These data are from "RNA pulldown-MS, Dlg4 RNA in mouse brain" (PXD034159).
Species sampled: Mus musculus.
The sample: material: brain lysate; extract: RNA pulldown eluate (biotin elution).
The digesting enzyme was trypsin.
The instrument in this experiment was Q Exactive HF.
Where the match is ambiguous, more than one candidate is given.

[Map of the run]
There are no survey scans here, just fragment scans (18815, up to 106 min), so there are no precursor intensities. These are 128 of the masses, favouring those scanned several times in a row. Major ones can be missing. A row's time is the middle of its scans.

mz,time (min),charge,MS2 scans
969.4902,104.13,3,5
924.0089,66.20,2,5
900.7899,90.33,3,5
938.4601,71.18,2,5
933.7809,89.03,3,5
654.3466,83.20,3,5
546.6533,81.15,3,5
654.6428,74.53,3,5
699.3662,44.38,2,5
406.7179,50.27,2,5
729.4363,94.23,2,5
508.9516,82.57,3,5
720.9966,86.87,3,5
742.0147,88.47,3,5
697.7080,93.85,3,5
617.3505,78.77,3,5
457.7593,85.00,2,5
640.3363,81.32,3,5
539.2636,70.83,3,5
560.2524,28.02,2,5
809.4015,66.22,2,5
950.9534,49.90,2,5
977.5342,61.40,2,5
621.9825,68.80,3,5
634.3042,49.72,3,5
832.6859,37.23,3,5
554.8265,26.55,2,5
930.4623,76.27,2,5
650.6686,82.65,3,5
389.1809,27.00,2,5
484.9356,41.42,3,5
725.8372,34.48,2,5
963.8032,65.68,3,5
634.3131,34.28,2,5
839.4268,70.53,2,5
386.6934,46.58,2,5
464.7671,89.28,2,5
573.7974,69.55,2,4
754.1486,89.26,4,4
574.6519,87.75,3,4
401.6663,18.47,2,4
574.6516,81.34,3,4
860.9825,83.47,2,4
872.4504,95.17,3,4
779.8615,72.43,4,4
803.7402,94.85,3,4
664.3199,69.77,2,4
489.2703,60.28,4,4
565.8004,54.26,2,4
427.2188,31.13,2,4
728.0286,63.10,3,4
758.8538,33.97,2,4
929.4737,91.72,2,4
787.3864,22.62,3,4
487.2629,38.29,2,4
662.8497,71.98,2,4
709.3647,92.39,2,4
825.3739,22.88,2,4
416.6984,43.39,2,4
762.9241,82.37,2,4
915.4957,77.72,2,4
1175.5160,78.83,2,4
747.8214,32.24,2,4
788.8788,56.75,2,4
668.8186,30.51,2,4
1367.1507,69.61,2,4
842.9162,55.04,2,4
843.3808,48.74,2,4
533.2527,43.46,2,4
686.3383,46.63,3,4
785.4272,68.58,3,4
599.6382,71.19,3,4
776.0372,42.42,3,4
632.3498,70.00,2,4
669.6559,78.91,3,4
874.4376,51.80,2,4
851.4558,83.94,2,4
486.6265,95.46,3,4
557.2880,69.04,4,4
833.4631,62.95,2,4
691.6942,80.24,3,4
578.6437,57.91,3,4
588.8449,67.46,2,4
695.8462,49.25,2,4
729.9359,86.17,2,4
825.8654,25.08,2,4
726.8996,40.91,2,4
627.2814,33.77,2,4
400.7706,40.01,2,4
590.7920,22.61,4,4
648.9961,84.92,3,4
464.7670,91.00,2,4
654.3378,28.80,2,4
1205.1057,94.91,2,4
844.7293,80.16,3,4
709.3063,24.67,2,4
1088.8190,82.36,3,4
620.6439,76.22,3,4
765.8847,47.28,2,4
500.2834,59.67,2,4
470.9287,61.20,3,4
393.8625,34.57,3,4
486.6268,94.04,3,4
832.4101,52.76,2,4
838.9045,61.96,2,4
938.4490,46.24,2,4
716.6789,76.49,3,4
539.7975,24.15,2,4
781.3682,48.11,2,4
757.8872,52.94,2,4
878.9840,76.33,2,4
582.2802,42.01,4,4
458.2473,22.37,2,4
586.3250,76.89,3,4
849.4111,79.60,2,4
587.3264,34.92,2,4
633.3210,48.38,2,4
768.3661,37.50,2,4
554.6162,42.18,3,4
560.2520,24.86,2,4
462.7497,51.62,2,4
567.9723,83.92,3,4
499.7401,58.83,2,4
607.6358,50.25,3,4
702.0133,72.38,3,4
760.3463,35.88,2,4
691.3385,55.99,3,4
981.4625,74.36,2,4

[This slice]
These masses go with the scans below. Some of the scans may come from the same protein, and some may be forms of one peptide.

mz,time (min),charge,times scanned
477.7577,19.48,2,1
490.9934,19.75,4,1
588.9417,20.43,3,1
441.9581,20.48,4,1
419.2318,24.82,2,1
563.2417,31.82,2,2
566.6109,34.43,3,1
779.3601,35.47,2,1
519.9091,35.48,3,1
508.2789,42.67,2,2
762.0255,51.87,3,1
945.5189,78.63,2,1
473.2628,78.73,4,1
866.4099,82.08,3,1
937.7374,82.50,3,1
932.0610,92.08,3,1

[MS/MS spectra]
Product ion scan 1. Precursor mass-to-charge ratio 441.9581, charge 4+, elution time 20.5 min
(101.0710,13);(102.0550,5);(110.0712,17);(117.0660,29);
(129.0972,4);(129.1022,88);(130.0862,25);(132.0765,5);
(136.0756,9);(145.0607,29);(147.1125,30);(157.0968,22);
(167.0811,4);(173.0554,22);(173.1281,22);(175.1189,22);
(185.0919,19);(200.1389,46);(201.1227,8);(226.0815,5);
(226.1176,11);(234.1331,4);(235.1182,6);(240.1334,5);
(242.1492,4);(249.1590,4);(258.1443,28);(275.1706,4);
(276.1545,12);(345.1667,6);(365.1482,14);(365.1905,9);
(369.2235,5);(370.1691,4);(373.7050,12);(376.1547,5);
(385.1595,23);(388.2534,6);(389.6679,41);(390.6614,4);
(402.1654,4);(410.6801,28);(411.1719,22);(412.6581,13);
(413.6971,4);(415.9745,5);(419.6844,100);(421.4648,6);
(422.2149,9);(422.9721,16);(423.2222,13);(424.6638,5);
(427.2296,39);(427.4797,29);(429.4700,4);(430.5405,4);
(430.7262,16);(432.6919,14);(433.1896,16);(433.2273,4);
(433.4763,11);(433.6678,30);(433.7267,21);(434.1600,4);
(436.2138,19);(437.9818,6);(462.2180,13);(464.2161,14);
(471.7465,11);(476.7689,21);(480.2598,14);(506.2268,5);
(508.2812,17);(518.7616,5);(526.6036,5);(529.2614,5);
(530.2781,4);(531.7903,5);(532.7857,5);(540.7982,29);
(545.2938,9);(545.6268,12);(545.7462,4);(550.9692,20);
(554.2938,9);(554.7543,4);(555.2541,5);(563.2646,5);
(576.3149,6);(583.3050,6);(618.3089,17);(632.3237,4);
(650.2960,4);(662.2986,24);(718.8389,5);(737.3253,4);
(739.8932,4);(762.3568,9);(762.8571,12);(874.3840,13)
Candidate: GSPSLGASPHHSSTGEEK
Confidence: 99%
From: Rab11 family-interacting protein 5 (Rab11fip5, Q8R361)
Annotated peaks: 102.0550 -> Imm-E; 110.0712 -> Imm-H; 117.0660 -> a_2; 129.1022 -> y_1-H2O; 130.0862 -> y_1-NH3; 145.0607 -> b_2; 147.1125 -> y_1; 258.1443 -> y_2-H2O; 276.1545 -> y_2; 370.1691 -> y_10³⁺; 462.2180 -> y_4; 506.2268 -> y_9²⁺; 545.7462 -> y_10-H2O²⁺; 554.7543 -> y_10²⁺; 555.2541 -> y_10²⁺ 13C; 563.2646 -> y_5; 650.2960 -> y_6; 662.2986 -> y_13²⁺; 718.8389 -> y_14²⁺; 737.3253 -> y_7; 762.3568 -> y_15²⁺; 762.8571 -> y_15²⁺ 13C; 874.3840 -> y_8

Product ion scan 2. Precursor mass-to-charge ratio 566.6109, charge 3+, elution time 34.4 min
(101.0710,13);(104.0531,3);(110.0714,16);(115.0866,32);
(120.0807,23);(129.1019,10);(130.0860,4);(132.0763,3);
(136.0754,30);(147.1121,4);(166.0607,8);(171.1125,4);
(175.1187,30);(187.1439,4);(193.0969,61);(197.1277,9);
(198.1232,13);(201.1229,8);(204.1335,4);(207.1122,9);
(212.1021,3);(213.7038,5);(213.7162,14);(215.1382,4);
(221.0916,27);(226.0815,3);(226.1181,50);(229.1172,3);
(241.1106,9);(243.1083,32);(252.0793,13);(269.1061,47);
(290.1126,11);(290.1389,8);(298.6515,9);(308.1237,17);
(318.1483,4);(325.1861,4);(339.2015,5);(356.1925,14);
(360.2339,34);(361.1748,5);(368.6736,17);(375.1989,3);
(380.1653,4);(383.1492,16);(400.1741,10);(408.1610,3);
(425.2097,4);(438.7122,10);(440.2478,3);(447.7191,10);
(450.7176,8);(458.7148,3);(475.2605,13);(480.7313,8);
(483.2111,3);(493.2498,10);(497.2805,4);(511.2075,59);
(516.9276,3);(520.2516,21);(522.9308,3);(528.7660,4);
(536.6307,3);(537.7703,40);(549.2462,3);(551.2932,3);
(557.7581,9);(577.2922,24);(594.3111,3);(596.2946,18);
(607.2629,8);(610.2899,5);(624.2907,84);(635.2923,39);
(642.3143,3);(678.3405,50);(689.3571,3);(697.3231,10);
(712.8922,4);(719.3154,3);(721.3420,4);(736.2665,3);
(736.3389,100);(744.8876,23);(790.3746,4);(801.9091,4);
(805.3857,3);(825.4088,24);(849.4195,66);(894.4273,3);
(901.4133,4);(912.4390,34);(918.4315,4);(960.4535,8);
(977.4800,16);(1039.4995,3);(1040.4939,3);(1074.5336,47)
Candidate: MHNQIPQITC(+57.02)DGKR
Confidence: 99%
From: ATP-dependent RNA helicase DDX1 (Ddx1, Q91VR5)
Annotated peaks: 101.0710 -> Imm-Q; 104.0531 -> Imm-M; 110.0714 -> Imm-H; 175.1187 -> y_1; 187.1439 -> internal IT-CO; 197.1277 -> internal IT-H2O; 198.1232 -> internal PQ-CO; 215.1382 -> internal IT; 226.1181 -> internal PQ; 241.1106 -> a_2; 243.1083 -> internal NQ; 269.1061 -> b_2; 318.1483 -> y_5²⁺; 339.2015 -> internal QIP; 356.1925 -> internal NQI; 360.2339 -> y_3; 361.1748 -> b_6²⁺; 368.6736 -> y_6²⁺; 380.1653 -> internal HNQ; 383.1492 -> b_3; 440.2478 -> internal PQIT; 475.2605 -> y_4; 480.7313 -> y_8-NH3²⁺; 483.2111 -> a_4; 493.2498 -> internal HNQI; 511.2075 -> b_4; 522.9308 -> y_13³⁺; 528.7660 -> y_9-H2O²⁺; 537.7703 -> y_9²⁺; 594.3111 -> y_10²⁺; 596.2946 -> a_5; 607.2629 -> b_5-NH3; 624.2907 -> b_5; 635.2923 -> y_5; 719.3154 -> y_6-NH3; 721.3420 -> b_6; 736.3389 -> y_6; 960.4535 -> y_8-NH3; 977.4800 -> y_8; 1074.5336 -> y_9

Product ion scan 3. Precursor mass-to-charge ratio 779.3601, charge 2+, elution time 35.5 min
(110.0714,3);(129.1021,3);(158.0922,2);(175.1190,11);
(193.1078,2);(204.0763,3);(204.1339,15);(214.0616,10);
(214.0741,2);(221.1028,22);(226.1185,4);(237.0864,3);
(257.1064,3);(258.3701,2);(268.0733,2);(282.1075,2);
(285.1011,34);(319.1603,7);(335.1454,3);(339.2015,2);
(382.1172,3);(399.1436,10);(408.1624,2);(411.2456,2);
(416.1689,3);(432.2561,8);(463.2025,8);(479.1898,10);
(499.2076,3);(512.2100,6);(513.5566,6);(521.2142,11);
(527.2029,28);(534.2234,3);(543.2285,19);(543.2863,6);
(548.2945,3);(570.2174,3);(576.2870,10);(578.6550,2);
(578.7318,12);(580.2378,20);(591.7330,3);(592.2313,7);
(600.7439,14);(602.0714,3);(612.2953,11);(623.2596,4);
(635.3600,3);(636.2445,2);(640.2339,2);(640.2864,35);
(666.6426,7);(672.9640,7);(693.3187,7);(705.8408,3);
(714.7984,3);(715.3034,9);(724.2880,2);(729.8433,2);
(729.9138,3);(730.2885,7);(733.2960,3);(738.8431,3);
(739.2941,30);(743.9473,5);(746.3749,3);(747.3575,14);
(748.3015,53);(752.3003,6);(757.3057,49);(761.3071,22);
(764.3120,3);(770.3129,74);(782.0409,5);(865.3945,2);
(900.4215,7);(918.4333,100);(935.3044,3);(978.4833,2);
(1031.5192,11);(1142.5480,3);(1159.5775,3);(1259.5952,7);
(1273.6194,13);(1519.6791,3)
Candidate: M(+15.99)HNQIPQITC(+57.02)DGK
Confidence: 99%
From: ATP-dependent RNA helicase DDX1 (Ddx1, Q91VR5)
Annotated peaks: 110.0714 -> Imm-H; 129.1021 -> y_1-H2O; 204.1339 -> y_2; 221.1028 -> b_2-CH4SO; 257.1064 -> a_2; 285.1011 -> b_2; 319.1603 -> y_3; 335.1454 -> b_3-CH4SO; 339.2015 -> internal QIP; 382.1172 -> b_3-NH3; 399.1436 -> b_3; 463.2025 -> b_4-CH4SO; 479.1898 -> y_4; 499.2076 -> a_4; 527.2029 -> b_4; 576.2870 -> b_5-CH4SO; 580.2378 -> y_5; 612.2953 -> a_5; 623.2596 -> b_5-NH3; 640.2864 -> b_5; 693.3187 -> y_6; 705.8408 -> y_12²⁺; 715.3034 -> internal PQITC(+57.02)D; 747.3575 -> precursor-CH4SO²⁺; 865.3945 -> b_7; 900.4215 -> y_8-H2O; 918.4333 -> y_8; 978.4833 -> b_8; 1031.5192 -> y_9; 1142.5480 -> y_10-NH3; 1159.5775 -> y_10; 1273.6194 -> y_11

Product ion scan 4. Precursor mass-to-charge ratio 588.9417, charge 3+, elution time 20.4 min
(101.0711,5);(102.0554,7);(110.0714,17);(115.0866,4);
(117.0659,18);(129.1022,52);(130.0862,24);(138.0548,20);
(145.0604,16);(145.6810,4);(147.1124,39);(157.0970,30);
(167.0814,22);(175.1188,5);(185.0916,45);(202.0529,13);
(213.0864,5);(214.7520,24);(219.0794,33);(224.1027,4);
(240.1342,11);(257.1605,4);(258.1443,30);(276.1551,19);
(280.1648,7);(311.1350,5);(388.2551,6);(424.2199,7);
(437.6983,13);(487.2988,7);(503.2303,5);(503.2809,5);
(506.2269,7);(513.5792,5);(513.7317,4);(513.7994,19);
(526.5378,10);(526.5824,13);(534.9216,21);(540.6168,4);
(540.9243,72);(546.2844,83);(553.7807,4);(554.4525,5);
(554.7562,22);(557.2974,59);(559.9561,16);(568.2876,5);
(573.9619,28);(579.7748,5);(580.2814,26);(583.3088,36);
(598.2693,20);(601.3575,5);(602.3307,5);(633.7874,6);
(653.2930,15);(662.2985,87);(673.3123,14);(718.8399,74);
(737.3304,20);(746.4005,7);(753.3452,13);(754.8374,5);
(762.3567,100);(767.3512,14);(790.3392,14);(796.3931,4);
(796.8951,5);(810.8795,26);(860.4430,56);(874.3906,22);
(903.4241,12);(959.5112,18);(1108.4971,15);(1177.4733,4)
The same neutral mass as scan 1, in a different charge state and at about the same time. Shared peaks include scan 1's y_2, y_7, y_8, y_9²⁺, y_10²⁺, y_13²⁺, y_14²⁺ and y_15²⁺.
Candidate: GSPSLGASPHHSSTGEEK
Confidence: 99%
From: Rab11 family-interacting protein 5 (Rab11fip5, Q8R361)
Annotated peaks: 102.0554 -> Imm-E; 110.0714 -> Imm-H; 117.0659 -> a_2; 129.1022 -> y_1-H2O; 130.0862 -> y_1-NH3; 145.0604 -> b_2; 147.1124 -> y_1; 157.0970 -> internal SP-CO; 167.0814 -> internal SP-H2O; 185.0916 -> internal SP; 224.1027 -> b_3-H2O; 258.1443 -> y_2-H2O; 276.1551 -> y_2; 311.1350 -> b_4-H2O; 424.2199 -> b_5-H2O; 437.6983 -> y_8²⁺; 506.2269 -> y_9²⁺; 540.9243 -> y_16³⁺; 554.7562 -> y_10²⁺; 598.2693 -> y_11²⁺; 633.7874 -> y_12²⁺; 653.2930 -> y_13-H2O²⁺; 662.2985 -> y_13²⁺; 718.8399 -> y_14²⁺; 737.3304 -> y_7; 753.3452 -> y_15-H2O²⁺; 762.3567 -> y_15²⁺; 810.8795 -> y_16²⁺; 874.3906 -> y_8; 1108.4971 -> y_10

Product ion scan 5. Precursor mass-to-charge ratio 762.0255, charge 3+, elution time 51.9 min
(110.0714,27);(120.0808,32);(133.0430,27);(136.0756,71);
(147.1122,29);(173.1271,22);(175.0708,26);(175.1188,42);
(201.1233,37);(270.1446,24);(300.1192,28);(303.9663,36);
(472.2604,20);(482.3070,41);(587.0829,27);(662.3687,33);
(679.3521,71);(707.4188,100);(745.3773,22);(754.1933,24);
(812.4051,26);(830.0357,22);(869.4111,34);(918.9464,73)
Candidate: SSLC(+57.02)VN(+0.98)GSHVYNEEPQPPLR
Confidence: 50%
Other candidates: SSLC(+57.02)VNGSHVYN(+0.98)EEPQPPLR (prob. 35%)
The site of the modification is ambiguous.
From: Rab11 family-interacting protein 5 (Rab11fip5, Q8R361)
Annotated peaks (top candidate): 110.0714 -> Imm-H; 133.0430 -> Imm-C(cam); 136.0756 -> Imm-Y; 173.1271 -> internal SL-CO; 175.0708 -> b_2; 175.1188 -> y_1; 201.1233 -> internal SL; 270.1446 -> b_3-H2O; 482.3070 -> y_4; 707.4188 -> y_6; 869.4111 -> y_15²⁺; 918.9464 -> y_16²⁺

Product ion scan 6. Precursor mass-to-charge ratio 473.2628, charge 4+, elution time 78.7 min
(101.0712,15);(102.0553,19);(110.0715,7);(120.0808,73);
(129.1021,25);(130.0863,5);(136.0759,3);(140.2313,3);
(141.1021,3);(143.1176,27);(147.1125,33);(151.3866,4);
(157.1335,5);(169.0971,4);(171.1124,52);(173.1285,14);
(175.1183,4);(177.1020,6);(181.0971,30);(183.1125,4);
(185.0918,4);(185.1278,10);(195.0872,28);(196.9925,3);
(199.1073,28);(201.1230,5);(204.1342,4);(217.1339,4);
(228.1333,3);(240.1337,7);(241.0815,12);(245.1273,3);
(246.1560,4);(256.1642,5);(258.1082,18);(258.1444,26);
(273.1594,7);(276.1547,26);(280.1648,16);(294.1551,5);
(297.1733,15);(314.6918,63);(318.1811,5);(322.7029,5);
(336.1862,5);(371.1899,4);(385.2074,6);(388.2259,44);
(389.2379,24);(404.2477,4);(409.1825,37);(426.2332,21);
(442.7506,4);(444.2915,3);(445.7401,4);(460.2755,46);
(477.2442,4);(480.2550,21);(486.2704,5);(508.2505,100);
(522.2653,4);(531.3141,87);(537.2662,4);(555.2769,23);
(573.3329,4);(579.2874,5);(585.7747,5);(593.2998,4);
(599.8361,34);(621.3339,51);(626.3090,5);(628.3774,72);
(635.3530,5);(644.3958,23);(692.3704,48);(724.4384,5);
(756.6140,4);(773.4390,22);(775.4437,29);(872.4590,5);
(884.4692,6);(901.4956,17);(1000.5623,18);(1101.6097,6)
Candidate: GHVDVLAPTVQELAALEK
Confidence: 99%
From: ATP-dependent RNA helicase DDX1 (Ddx1, Q91VR5)
Annotated peaks: 101.0712 -> Imm-Q; 102.0553 -> Imm-E; 110.0715 -> Imm-H; 129.1021 -> y_1-H2O; 130.0863 -> y_1-NH3; 141.1021 -> internal AP-CO; 147.1125 -> y_1; 157.1335 -> internal LA-CO; 169.0971 -> internal AP; 171.1124 -> internal PT-CO; 173.1285 -> internal TV-CO; 181.0971 -> internal PT-H2O; 183.1125 -> internal TV-H2O; 185.1278 -> internal LA; 195.0872 -> b_2; 199.1073 -> internal PT; 201.1230 -> internal TV; 228.1333 -> internal VQ; 256.1642 -> internal LAA; 258.1082 -> internal QE; 258.1444 -> y_2-H2O; 276.1547 -> y_2; 294.1551 -> b_3; 322.7029 -> y_6²⁺; 371.1899 -> internal QEL; 385.2074 -> internal ELAA; 389.2379 -> y_3; 409.1825 -> b_4; 426.2332 -> internal PTVQ; 445.7401 -> b_9²⁺; 460.2755 -> y_4; 480.2550 -> a_5; 486.2704 -> b_10-H2O²⁺; 508.2505 -> b_5; 531.3141 -> y_5; 555.2769 -> internal PTVQE; 599.8361 -> y_11²⁺; 621.3339 -> b_6; 635.3530 -> y_12²⁺; 644.3958 -> y_6; 692.3704 -> b_7; 773.4390 -> y_7; 872.4590 -> b_17²⁺; 884.4692 -> y_8-NH3; 901.4956 -> y_8; 1000.5623 -> y_9; 1101.6097 -> y_10

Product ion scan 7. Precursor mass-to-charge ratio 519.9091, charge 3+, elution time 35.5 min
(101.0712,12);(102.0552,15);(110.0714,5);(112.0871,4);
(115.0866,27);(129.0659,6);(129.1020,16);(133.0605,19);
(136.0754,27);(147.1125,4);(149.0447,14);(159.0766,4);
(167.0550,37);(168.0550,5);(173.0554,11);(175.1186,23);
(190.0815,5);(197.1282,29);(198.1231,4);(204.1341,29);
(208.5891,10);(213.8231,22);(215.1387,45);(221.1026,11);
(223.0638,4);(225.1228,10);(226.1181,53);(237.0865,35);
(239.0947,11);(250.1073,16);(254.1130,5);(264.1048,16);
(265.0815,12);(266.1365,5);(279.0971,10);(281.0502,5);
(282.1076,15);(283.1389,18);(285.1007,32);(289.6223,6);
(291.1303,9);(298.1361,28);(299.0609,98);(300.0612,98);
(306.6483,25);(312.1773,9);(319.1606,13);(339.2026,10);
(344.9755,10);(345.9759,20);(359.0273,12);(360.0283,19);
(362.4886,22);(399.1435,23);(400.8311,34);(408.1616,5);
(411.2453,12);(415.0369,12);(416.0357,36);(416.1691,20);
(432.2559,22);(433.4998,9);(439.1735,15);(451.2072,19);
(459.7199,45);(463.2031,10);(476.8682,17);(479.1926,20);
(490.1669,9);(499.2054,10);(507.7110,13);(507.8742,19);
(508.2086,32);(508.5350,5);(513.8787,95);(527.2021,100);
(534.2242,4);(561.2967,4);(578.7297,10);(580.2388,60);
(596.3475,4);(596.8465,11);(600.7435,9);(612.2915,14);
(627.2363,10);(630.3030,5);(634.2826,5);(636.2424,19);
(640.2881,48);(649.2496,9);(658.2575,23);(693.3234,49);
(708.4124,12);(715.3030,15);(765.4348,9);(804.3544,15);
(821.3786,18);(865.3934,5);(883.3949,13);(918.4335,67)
The same neutral mass as scan 3, at another charge and at about the same time. The peaks in common include that scan's b_5, b_7, y_2, y_3, y_4, y_5, y_6 and y_8.
Candidate: M(+15.99)HNQIPQITC(+57.02)DGK
Confidence: 99%
From: ATP-dependent RNA helicase DDX1 (Ddx1, Q91VR5)
Annotated peaks: 101.0712 -> Imm-Q; 110.0714 -> Imm-H; 129.1020 -> y_1-H2O; 147.1125 -> y_1; 204.1341 -> y_2; 221.1026 -> b_2-CH4SO; 264.1048 -> b_4²⁺; 282.1076 -> y_5-NH3²⁺; 285.1007 -> b_2; 319.1606 -> y_3; 339.2026 -> internal QIP; 399.1435 -> b_3; 451.2072 -> y_8-NH3²⁺; 459.7199 -> y_8²⁺; 463.2031 -> b_4-CH4SO; 479.1926 -> y_4; 499.2054 -> a_4; 527.2021 -> b_4; 580.2388 -> y_5; 612.2915 -> a_5; 640.2881 -> b_5; 693.3234 -> y_6; 715.3030 -> internal PQITC(+57.02)D; 804.3544 -> y_7-NH3; 821.3786 -> y_7; 865.3934 -> b_7; 918.4335 -> y_8

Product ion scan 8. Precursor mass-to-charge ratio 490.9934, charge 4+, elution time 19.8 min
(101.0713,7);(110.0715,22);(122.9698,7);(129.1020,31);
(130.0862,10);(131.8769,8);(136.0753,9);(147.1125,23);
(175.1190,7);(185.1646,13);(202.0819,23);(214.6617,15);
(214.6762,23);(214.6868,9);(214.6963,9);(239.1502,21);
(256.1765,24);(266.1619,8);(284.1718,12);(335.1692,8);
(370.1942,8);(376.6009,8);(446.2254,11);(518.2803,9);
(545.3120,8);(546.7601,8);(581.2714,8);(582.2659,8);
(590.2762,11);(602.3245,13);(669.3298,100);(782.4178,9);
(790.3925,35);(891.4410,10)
Candidate: VRPNSDLSNSTGQSPHHK
Confidence: 99%
From: MAP/microtubule affinity-regulating kinase 3 (Mark3, Q03141)
Annotated peaks: 101.0713 -> Imm-Q; 110.0715 -> Imm-H; 129.1020 -> y_1-H2O; 130.0862 -> y_1-NH3; 147.1125 -> y_1; 202.0819 -> internal NS; 239.1502 -> b_2-NH3; 256.1765 -> b_2; 266.1619 -> y_2-H2O; 284.1718 -> y_2; 335.1692 -> b_6²⁺; 446.2254 -> y_8²⁺; 518.2803 -> y_4; 546.7601 -> y_10²⁺; 581.2714 -> y_11-H2O²⁺; 590.2762 -> y_11²⁺; 669.3298 -> b_6; 782.4178 -> b_7; 790.3925 -> y_7; 891.4410 -> y_8

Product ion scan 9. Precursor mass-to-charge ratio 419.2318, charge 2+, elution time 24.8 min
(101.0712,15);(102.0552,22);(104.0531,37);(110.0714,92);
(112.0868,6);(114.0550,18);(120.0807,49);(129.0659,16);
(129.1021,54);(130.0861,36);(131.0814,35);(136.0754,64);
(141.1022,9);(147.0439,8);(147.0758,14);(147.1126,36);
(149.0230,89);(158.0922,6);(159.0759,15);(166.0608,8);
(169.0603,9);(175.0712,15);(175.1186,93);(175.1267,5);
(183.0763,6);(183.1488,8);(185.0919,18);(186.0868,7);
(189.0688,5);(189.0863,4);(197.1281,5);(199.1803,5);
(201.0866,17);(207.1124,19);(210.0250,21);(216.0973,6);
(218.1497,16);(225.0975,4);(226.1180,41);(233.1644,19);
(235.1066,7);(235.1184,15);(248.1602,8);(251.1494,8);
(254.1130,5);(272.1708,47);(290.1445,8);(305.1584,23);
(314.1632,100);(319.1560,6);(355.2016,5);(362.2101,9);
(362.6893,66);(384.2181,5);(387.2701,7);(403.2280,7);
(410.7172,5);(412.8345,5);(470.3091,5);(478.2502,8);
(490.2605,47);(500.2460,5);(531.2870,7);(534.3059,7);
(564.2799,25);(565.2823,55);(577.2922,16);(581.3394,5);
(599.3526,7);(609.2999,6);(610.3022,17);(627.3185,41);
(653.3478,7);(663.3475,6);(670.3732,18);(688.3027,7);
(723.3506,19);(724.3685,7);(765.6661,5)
Candidate: LPHSIDR
Confidence: 99%
From: Rho guanine nucleotide exchange factor 11 (Arhgef11, Q68FM7)
Annotated peaks: 110.0714 -> Imm-H; 112.0868 -> Imm-R-NH3; 158.0922 -> y_1-NH3; 175.1186 -> y_1; 183.1488 -> a_2; 290.1445 -> y_2; 305.1584 -> y_5-H2O²⁺; 314.1632 -> y_5²⁺; 362.6893 -> y_6²⁺; 403.2280 -> y_3; 410.7172 -> precursor-NH3²⁺; 490.2605 -> y_4; 627.3185 -> y_5; 663.3475 -> b_6; 724.3685 -> y_6

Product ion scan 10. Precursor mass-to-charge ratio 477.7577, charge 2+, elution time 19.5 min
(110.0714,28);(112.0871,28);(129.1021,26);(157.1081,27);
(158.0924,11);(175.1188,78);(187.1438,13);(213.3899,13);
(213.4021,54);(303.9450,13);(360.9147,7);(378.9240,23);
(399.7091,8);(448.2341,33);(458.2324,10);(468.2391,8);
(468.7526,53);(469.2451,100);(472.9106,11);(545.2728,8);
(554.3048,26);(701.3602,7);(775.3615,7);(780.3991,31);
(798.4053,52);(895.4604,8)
Candidate: RPGVSGPER
Confidence: 99%
From: Huntingtin-associated protein 1 (Hap1, O35668)
Annotated peaks: 112.0871 -> Imm-R-NH3; 157.1081 -> y_1-H2O; 158.0924 -> y_1-NH3; 175.1188 -> y_1; 399.7091 -> y_8²⁺; 458.2324 -> y_4; 468.7526 -> precursor-H2O²⁺; 469.2451 -> precursor-NH3²⁺; 545.2728 -> y_5; 554.3048 -> b_6; 701.3602 -> y_7; 780.3991 -> b_8; 798.4053 -> y_8

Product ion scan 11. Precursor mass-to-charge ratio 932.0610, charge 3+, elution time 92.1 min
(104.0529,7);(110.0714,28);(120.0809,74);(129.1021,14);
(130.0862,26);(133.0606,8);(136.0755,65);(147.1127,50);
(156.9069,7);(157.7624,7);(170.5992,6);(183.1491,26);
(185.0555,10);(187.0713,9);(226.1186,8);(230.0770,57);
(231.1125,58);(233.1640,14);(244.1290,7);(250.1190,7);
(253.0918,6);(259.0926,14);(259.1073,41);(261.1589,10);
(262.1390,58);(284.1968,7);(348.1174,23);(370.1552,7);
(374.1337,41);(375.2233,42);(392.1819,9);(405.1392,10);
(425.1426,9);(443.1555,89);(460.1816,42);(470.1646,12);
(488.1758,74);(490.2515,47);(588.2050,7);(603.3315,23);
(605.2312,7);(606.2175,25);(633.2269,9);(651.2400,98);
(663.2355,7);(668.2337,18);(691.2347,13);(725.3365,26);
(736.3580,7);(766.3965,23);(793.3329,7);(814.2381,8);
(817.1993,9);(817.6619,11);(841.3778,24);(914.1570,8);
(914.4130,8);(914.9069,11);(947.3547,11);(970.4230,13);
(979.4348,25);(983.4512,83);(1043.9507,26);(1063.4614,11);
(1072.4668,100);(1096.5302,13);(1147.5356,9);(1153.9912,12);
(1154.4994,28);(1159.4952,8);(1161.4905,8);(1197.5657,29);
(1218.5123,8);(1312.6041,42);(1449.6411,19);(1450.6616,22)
Candidate: (-17.03)-QFDNYGEEFTMHDTIGC(+57.02)YLDIDK
Confidence: 99%
From: ATP-dependent RNA helicase DDX1 (Ddx1, Q91VR5)
Annotated peaks: 104.0529 -> Imm-M; 110.0714 -> Imm-H; 120.0809 -> Imm-F; 129.1021 -> y_1-H2O; 130.0862 -> y_1-NH3; 136.0755 -> Imm-Y; 147.1127 -> y_1; 187.0713 -> internal GE; 230.0770 -> internal DN; 231.1125 -> a_2; 244.1290 -> y_2-H2O; 253.0918 -> internal HD; 259.0926 -> internal EE; 259.1073 -> b_2; 262.1390 -> y_2; 370.1552 -> internal TMH; 374.1337 -> b_3; 375.2233 -> y_3; 392.1819 -> internal YLD; 460.1816 -> a_4; 470.1646 -> b_4-H2O; 488.1758 -> b_4; 490.2515 -> y_4; 603.3315 -> y_5; 633.2269 -> b_5-H2O; 651.2400 -> b_5; 691.2347 -> b_6-NH3; 725.3365 -> y_12²⁺; 766.3965 -> y_6; 841.3778 -> y_14²⁺; 914.9069 -> y_15²⁺; 970.4230 -> y_16-H2O²⁺; 979.4348 -> y_16²⁺; 983.4512 -> y_8; 1043.9507 -> y_17²⁺; 1063.4614 -> y_18-H2O²⁺; 1072.4668 -> y_18²⁺; 1096.5302 -> y_9; 1153.9912 -> y_19²⁺; 1154.4994 -> y_19²⁺ 13C; 1312.6041 -> y_11

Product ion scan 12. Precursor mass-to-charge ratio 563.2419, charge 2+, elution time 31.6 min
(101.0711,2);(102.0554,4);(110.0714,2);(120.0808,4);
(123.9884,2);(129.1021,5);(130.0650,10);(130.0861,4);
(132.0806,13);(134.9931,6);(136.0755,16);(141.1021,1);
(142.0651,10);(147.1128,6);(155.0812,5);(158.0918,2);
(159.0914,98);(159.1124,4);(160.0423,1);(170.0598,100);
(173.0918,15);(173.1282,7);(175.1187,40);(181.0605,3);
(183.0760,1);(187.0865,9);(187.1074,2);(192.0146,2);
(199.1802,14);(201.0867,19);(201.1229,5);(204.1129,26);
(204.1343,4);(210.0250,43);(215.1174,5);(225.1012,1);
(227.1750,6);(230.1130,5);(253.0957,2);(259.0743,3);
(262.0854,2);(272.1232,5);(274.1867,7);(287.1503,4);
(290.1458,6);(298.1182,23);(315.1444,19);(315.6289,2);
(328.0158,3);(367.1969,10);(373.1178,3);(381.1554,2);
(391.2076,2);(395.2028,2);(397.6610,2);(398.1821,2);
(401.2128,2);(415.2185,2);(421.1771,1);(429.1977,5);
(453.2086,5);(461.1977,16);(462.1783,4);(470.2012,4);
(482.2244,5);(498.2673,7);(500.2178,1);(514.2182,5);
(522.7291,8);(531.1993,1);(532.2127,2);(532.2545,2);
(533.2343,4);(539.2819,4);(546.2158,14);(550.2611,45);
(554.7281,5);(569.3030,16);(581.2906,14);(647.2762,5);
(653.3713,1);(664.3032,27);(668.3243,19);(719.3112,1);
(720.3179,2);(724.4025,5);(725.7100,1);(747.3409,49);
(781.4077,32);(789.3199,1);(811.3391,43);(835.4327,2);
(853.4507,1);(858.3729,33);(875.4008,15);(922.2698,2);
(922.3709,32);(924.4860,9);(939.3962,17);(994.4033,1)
Candidate: WQM(+15.99)NPYDR
Confidence: 99%
From: ATP-dependent RNA helicase DDX1 (Ddx1, Q91VR5)
Annotated peaks: 101.0711 -> Imm-Q; 136.0755 -> Imm-Y; 158.0918 -> y_1-NH3; 159.0914 -> Imm-W; 175.1187 -> y_1; 287.1503 -> a_2; 290.1458 -> y_2; 298.1182 -> b_2-NH3; 315.1444 -> b_2; 397.6610 -> y_6-NH3²⁺; 398.1821 -> b_3-CH4SO; 453.2086 -> y_3; 461.1977 -> y_7-H2O²⁺; 462.1783 -> b_3; 470.2012 -> y_7²⁺; 532.2545 -> y_4-H2O; 533.2343 -> y_4-NH3; 550.2611 -> y_4; 554.7281 -> precursor-NH3²⁺; 647.2762 -> y_5-NH3; 664.3032 -> y_5; 747.3409 -> y_6-CH4SO; 811.3391 -> y_6; 875.4008 -> y_7-CH4SO; 922.3709 -> y_7-NH3; 939.3962 -> y_7

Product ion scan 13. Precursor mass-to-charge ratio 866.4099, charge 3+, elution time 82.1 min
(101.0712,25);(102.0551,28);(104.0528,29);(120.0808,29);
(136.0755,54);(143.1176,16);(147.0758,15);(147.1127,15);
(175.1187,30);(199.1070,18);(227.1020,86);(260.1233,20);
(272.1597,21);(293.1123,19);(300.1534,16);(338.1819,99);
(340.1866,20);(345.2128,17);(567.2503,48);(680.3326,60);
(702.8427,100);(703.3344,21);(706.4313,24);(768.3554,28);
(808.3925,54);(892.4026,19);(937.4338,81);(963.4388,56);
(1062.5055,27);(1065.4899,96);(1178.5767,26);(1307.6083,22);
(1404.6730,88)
Candidate: SALYEAQEAVMPEIQEQINDYR
Confidence: 99%
From: Rho guanine nucleotide exchange factor 11 (Arhgef11, Q68FM7)
Annotated peaks: 101.0712 -> Imm-Q; 102.0551 -> Imm-E; 104.0528 -> Imm-M; 136.0755 -> Imm-Y; 175.1187 -> y_1; 199.1070 -> internal PE-CO; 227.1020 -> internal PE; 272.1597 -> b_3; 293.1123 -> internal YE; 300.1534 -> internal EAV; 338.1819 -> y_2; 340.1866 -> internal PEI; 567.2503 -> y_4; 680.3326 -> y_5; 702.8427 -> y_11²⁺; 768.3554 -> y_12²⁺; 808.3925 -> y_6; 892.4026 -> b_8; 937.4338 -> y_7; 963.4388 -> b_9; 1062.5055 -> b_10; 1065.4899 -> y_8; 1178.5767 -> y_9; 1307.6083 -> y_10; 1404.6730 -> y_11

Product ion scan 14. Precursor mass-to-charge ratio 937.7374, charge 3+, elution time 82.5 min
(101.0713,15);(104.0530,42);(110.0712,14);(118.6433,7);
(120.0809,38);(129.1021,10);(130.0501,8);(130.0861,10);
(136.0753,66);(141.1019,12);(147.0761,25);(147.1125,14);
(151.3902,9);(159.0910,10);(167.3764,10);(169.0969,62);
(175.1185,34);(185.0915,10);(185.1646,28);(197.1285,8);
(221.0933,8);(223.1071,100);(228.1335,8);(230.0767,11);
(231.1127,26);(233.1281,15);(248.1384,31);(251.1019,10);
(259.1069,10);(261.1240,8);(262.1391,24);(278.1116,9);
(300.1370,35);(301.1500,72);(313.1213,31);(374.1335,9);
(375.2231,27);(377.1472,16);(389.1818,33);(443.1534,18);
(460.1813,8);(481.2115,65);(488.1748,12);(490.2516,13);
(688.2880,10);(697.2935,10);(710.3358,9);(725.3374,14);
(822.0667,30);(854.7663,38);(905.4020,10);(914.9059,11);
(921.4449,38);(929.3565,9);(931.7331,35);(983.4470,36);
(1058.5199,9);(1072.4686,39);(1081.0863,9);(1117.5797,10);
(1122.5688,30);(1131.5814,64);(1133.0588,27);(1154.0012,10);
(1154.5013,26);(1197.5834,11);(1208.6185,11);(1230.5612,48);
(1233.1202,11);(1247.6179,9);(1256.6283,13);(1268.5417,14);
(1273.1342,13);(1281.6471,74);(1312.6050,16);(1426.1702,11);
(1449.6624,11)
Relative to scan 11, the neutral mass is about 17.03 Da heavier. The peaks in common include scan 11's y_3, y_4, y_8, y_11, y_12²⁺, y_15²⁺, y_18²⁺ and y_19²⁺.
Candidate: QFDNYGEEFTMHDTIGC(+57.02)YLDIDK
Confidence: 99%
From: ATP-dependent RNA helicase DDX1 (Ddx1, Q91VR5)
Annotated peaks: 101.0713 -> a_1; 104.0530 -> Imm-M; 110.0712 -> Imm-H; 120.0809 -> Imm-F; 129.1021 -> y_1-H2O; 130.0861 -> y_1-NH3; 136.0753 -> Imm-Y; 147.1125 -> y_1; 248.1384 -> a_2; 259.1069 -> b_2-NH3; 262.1391 -> y_2; 374.1335 -> b_3-NH3; 375.2231 -> y_3; 377.1472 -> internal FDN; 488.1748 -> b_4-NH3; 490.2516 -> y_4; 725.3374 -> y_12²⁺; 914.9059 -> y_15²⁺; 931.7331 -> precursor-H2O³⁺; 983.4470 -> y_8; 1072.4686 -> y_18²⁺; 1154.0012 -> y_19²⁺; 1154.5013 -> y_19²⁺ 13C; 1197.5834 -> y_10; 1268.5417 -> y_21²⁺; 1312.6050 -> y_11; 1449.6624 -> y_12

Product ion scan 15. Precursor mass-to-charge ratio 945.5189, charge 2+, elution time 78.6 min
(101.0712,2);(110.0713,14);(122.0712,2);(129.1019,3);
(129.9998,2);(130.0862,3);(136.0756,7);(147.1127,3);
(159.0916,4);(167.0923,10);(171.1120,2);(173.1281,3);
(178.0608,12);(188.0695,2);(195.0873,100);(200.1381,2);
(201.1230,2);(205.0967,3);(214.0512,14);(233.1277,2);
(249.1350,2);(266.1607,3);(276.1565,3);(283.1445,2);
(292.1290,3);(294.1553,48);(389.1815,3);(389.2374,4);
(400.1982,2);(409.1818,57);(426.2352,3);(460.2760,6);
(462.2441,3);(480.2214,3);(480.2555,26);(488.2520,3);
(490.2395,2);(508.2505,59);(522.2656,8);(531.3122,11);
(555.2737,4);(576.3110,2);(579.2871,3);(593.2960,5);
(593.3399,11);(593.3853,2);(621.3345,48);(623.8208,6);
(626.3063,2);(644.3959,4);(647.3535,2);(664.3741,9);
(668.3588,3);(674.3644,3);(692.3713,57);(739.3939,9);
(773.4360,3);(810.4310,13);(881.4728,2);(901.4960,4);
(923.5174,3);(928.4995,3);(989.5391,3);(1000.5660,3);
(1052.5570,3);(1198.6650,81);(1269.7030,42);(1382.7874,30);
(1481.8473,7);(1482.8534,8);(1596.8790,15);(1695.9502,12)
The same neutral mass as scan 6, in a different charge state and at about the same time. Shared peaks include that scan's y_2, y_3, y_4, y_5, y_6, y_7, y_8 and y_9.
Candidate: GHVDVLAPTVQELAALEK
Confidence: 99%
From: ATP-dependent RNA helicase DDX1 (Ddx1, Q91VR5)
Annotated peaks: 101.0712 -> Imm-Q; 110.0713 -> Imm-H; 129.1019 -> y_1-H2O; 130.0862 -> y_1-NH3; 147.1127 -> y_1; 167.0923 -> a_2; 173.1281 -> internal TV-CO; 195.0873 -> b_2; 201.1230 -> internal TV; 266.1607 -> a_3; 276.1565 -> y_2; 294.1553 -> b_3; 389.2374 -> y_3; 409.1818 -> b_4; 426.2352 -> internal PTVQ; 460.2760 -> y_4; 480.2555 -> a_5; 490.2395 -> b_5-H2O; 508.2505 -> b_5; 531.3122 -> y_5; 555.2737 -> internal PTVQE; 593.3399 -> a_6; 621.3345 -> b_6; 623.8208 -> b_12²⁺; 644.3959 -> y_6; 664.3741 -> a_7; 668.3588 -> internal PTVQEL; 674.3644 -> b_7-H2O; 692.3713 -> b_7; 773.4360 -> y_7; 901.4960 -> y_8; 989.5391 -> b_10; 1000.5660 -> y_9; 1198.6650 -> y_11; 1269.7030 -> y_12; 1382.7874 -> y_13; 1481.8473 -> y_14; 1482.8534 -> y_14 13C; 1596.8790 -> y_15; 1695.9502 -> y_16

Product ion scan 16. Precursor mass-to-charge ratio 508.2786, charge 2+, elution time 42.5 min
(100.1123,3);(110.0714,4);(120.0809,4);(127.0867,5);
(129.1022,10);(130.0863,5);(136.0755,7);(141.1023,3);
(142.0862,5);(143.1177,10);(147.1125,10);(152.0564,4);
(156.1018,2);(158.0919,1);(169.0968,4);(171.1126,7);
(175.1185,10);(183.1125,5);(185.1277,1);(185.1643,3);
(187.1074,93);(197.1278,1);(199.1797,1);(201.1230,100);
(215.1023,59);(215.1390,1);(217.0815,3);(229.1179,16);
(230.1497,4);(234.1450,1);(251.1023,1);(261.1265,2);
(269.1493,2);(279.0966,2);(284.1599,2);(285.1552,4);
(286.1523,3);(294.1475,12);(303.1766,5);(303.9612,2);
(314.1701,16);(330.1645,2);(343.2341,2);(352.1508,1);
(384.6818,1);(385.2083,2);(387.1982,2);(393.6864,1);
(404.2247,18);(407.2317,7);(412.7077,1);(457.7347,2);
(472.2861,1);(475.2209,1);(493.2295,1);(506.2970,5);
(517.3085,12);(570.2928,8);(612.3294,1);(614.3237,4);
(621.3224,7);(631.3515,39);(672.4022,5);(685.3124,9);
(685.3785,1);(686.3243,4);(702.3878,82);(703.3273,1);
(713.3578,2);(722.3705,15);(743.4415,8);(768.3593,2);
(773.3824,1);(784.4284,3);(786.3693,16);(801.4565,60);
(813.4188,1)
Candidate: DVVANLTQR
Confidence: 99%
From: Rho guanine nucleotide exchange factor 11 (Arhgef11, Q68FM7)
Annotated peaks: 143.1177 -> internal VA-CO; 158.0919 -> y_1-NH3; 171.1126 -> internal VA; 175.1185 -> y_1; 187.1074 -> a_2; 197.1278 -> internal LT-H2O; 215.1023 -> b_2; 215.1390 -> internal LT; 285.1552 -> internal VAN; 286.1523 -> y_2-NH3; 303.1766 -> y_2; 314.1701 -> b_3; 385.2083 -> b_4; 387.1982 -> y_3-NH3; 404.2247 -> y_3; 517.3085 -> y_4; 612.3294 -> b_6; 614.3237 -> y_5-NH3; 631.3515 -> y_5; 702.3878 -> y_6; 784.4284 -> y_7-NH3; 801.4565 -> y_7

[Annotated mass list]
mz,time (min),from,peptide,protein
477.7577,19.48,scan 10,RPGVSGPER,Hap1
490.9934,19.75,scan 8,VRPNSDLSNSTGQSPHHK,Mark3
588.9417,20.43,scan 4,GSPSLGASPHHSSTGEEK,Rab11fip5
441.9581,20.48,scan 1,GSPSLGASPHHSSTGEEK,Rab11fip5
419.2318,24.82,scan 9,LPHSIDR,Arhgef11
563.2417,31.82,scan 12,WQM(+15.99)NPYDR,Ddx1
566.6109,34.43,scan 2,MHNQIPQITC(+57.02)DGKR,Ddx1
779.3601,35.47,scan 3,M(+15.99)HNQIPQITC(+57.02)DGK,Ddx1
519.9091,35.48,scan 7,M(+15.99)HNQIPQITC(+57.02)DGK,Ddx1
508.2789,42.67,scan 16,DVVANLTQR,Arhgef11
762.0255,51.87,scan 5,SSLC(+57.02)VN(+0.98)GSHVYNEEPQPPLR (site uncertain),Rab11fip5
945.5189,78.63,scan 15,GHVDVLAPTVQELAALEK,Ddx1
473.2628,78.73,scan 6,GHVDVLAPTVQELAALEK,Ddx1
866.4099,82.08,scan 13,SALYEAQEAVMPEIQEQINDYR,Arhgef11
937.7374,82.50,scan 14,QFDNYGEEFTMHDTIGC(+57.02)YLDIDK,Ddx1
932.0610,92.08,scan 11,(-17.03)-QFDNYGEEFTMHDTIGC(+57.02)YLDIDK,Ddx1

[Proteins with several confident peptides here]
- Scans 1, 4 and 5: 2 peptides of Rab11 family-interacting protein 5 (Rab11fip5, Q8R361). These scans cover residues 334-353 and 479-496 of its 645 residues.
- Scans 2, 3, 6, 7, 11, 12, 14 and 15: 5 peptides of ATP-dependent RNA helicase DDX1 (Ddx1, Q91VR5). These scans cover residues 91-98, 178-200, 387-400 and 703-720 of its 740 residues.
- Scans 9, 13 and 16: 3 peptides of Rho guanine nucleotide exchange factor 11 (Arhgef11, Q68FM7). These scans cover residues 5-11, 439-460 and 753-761 of its 1552 residues.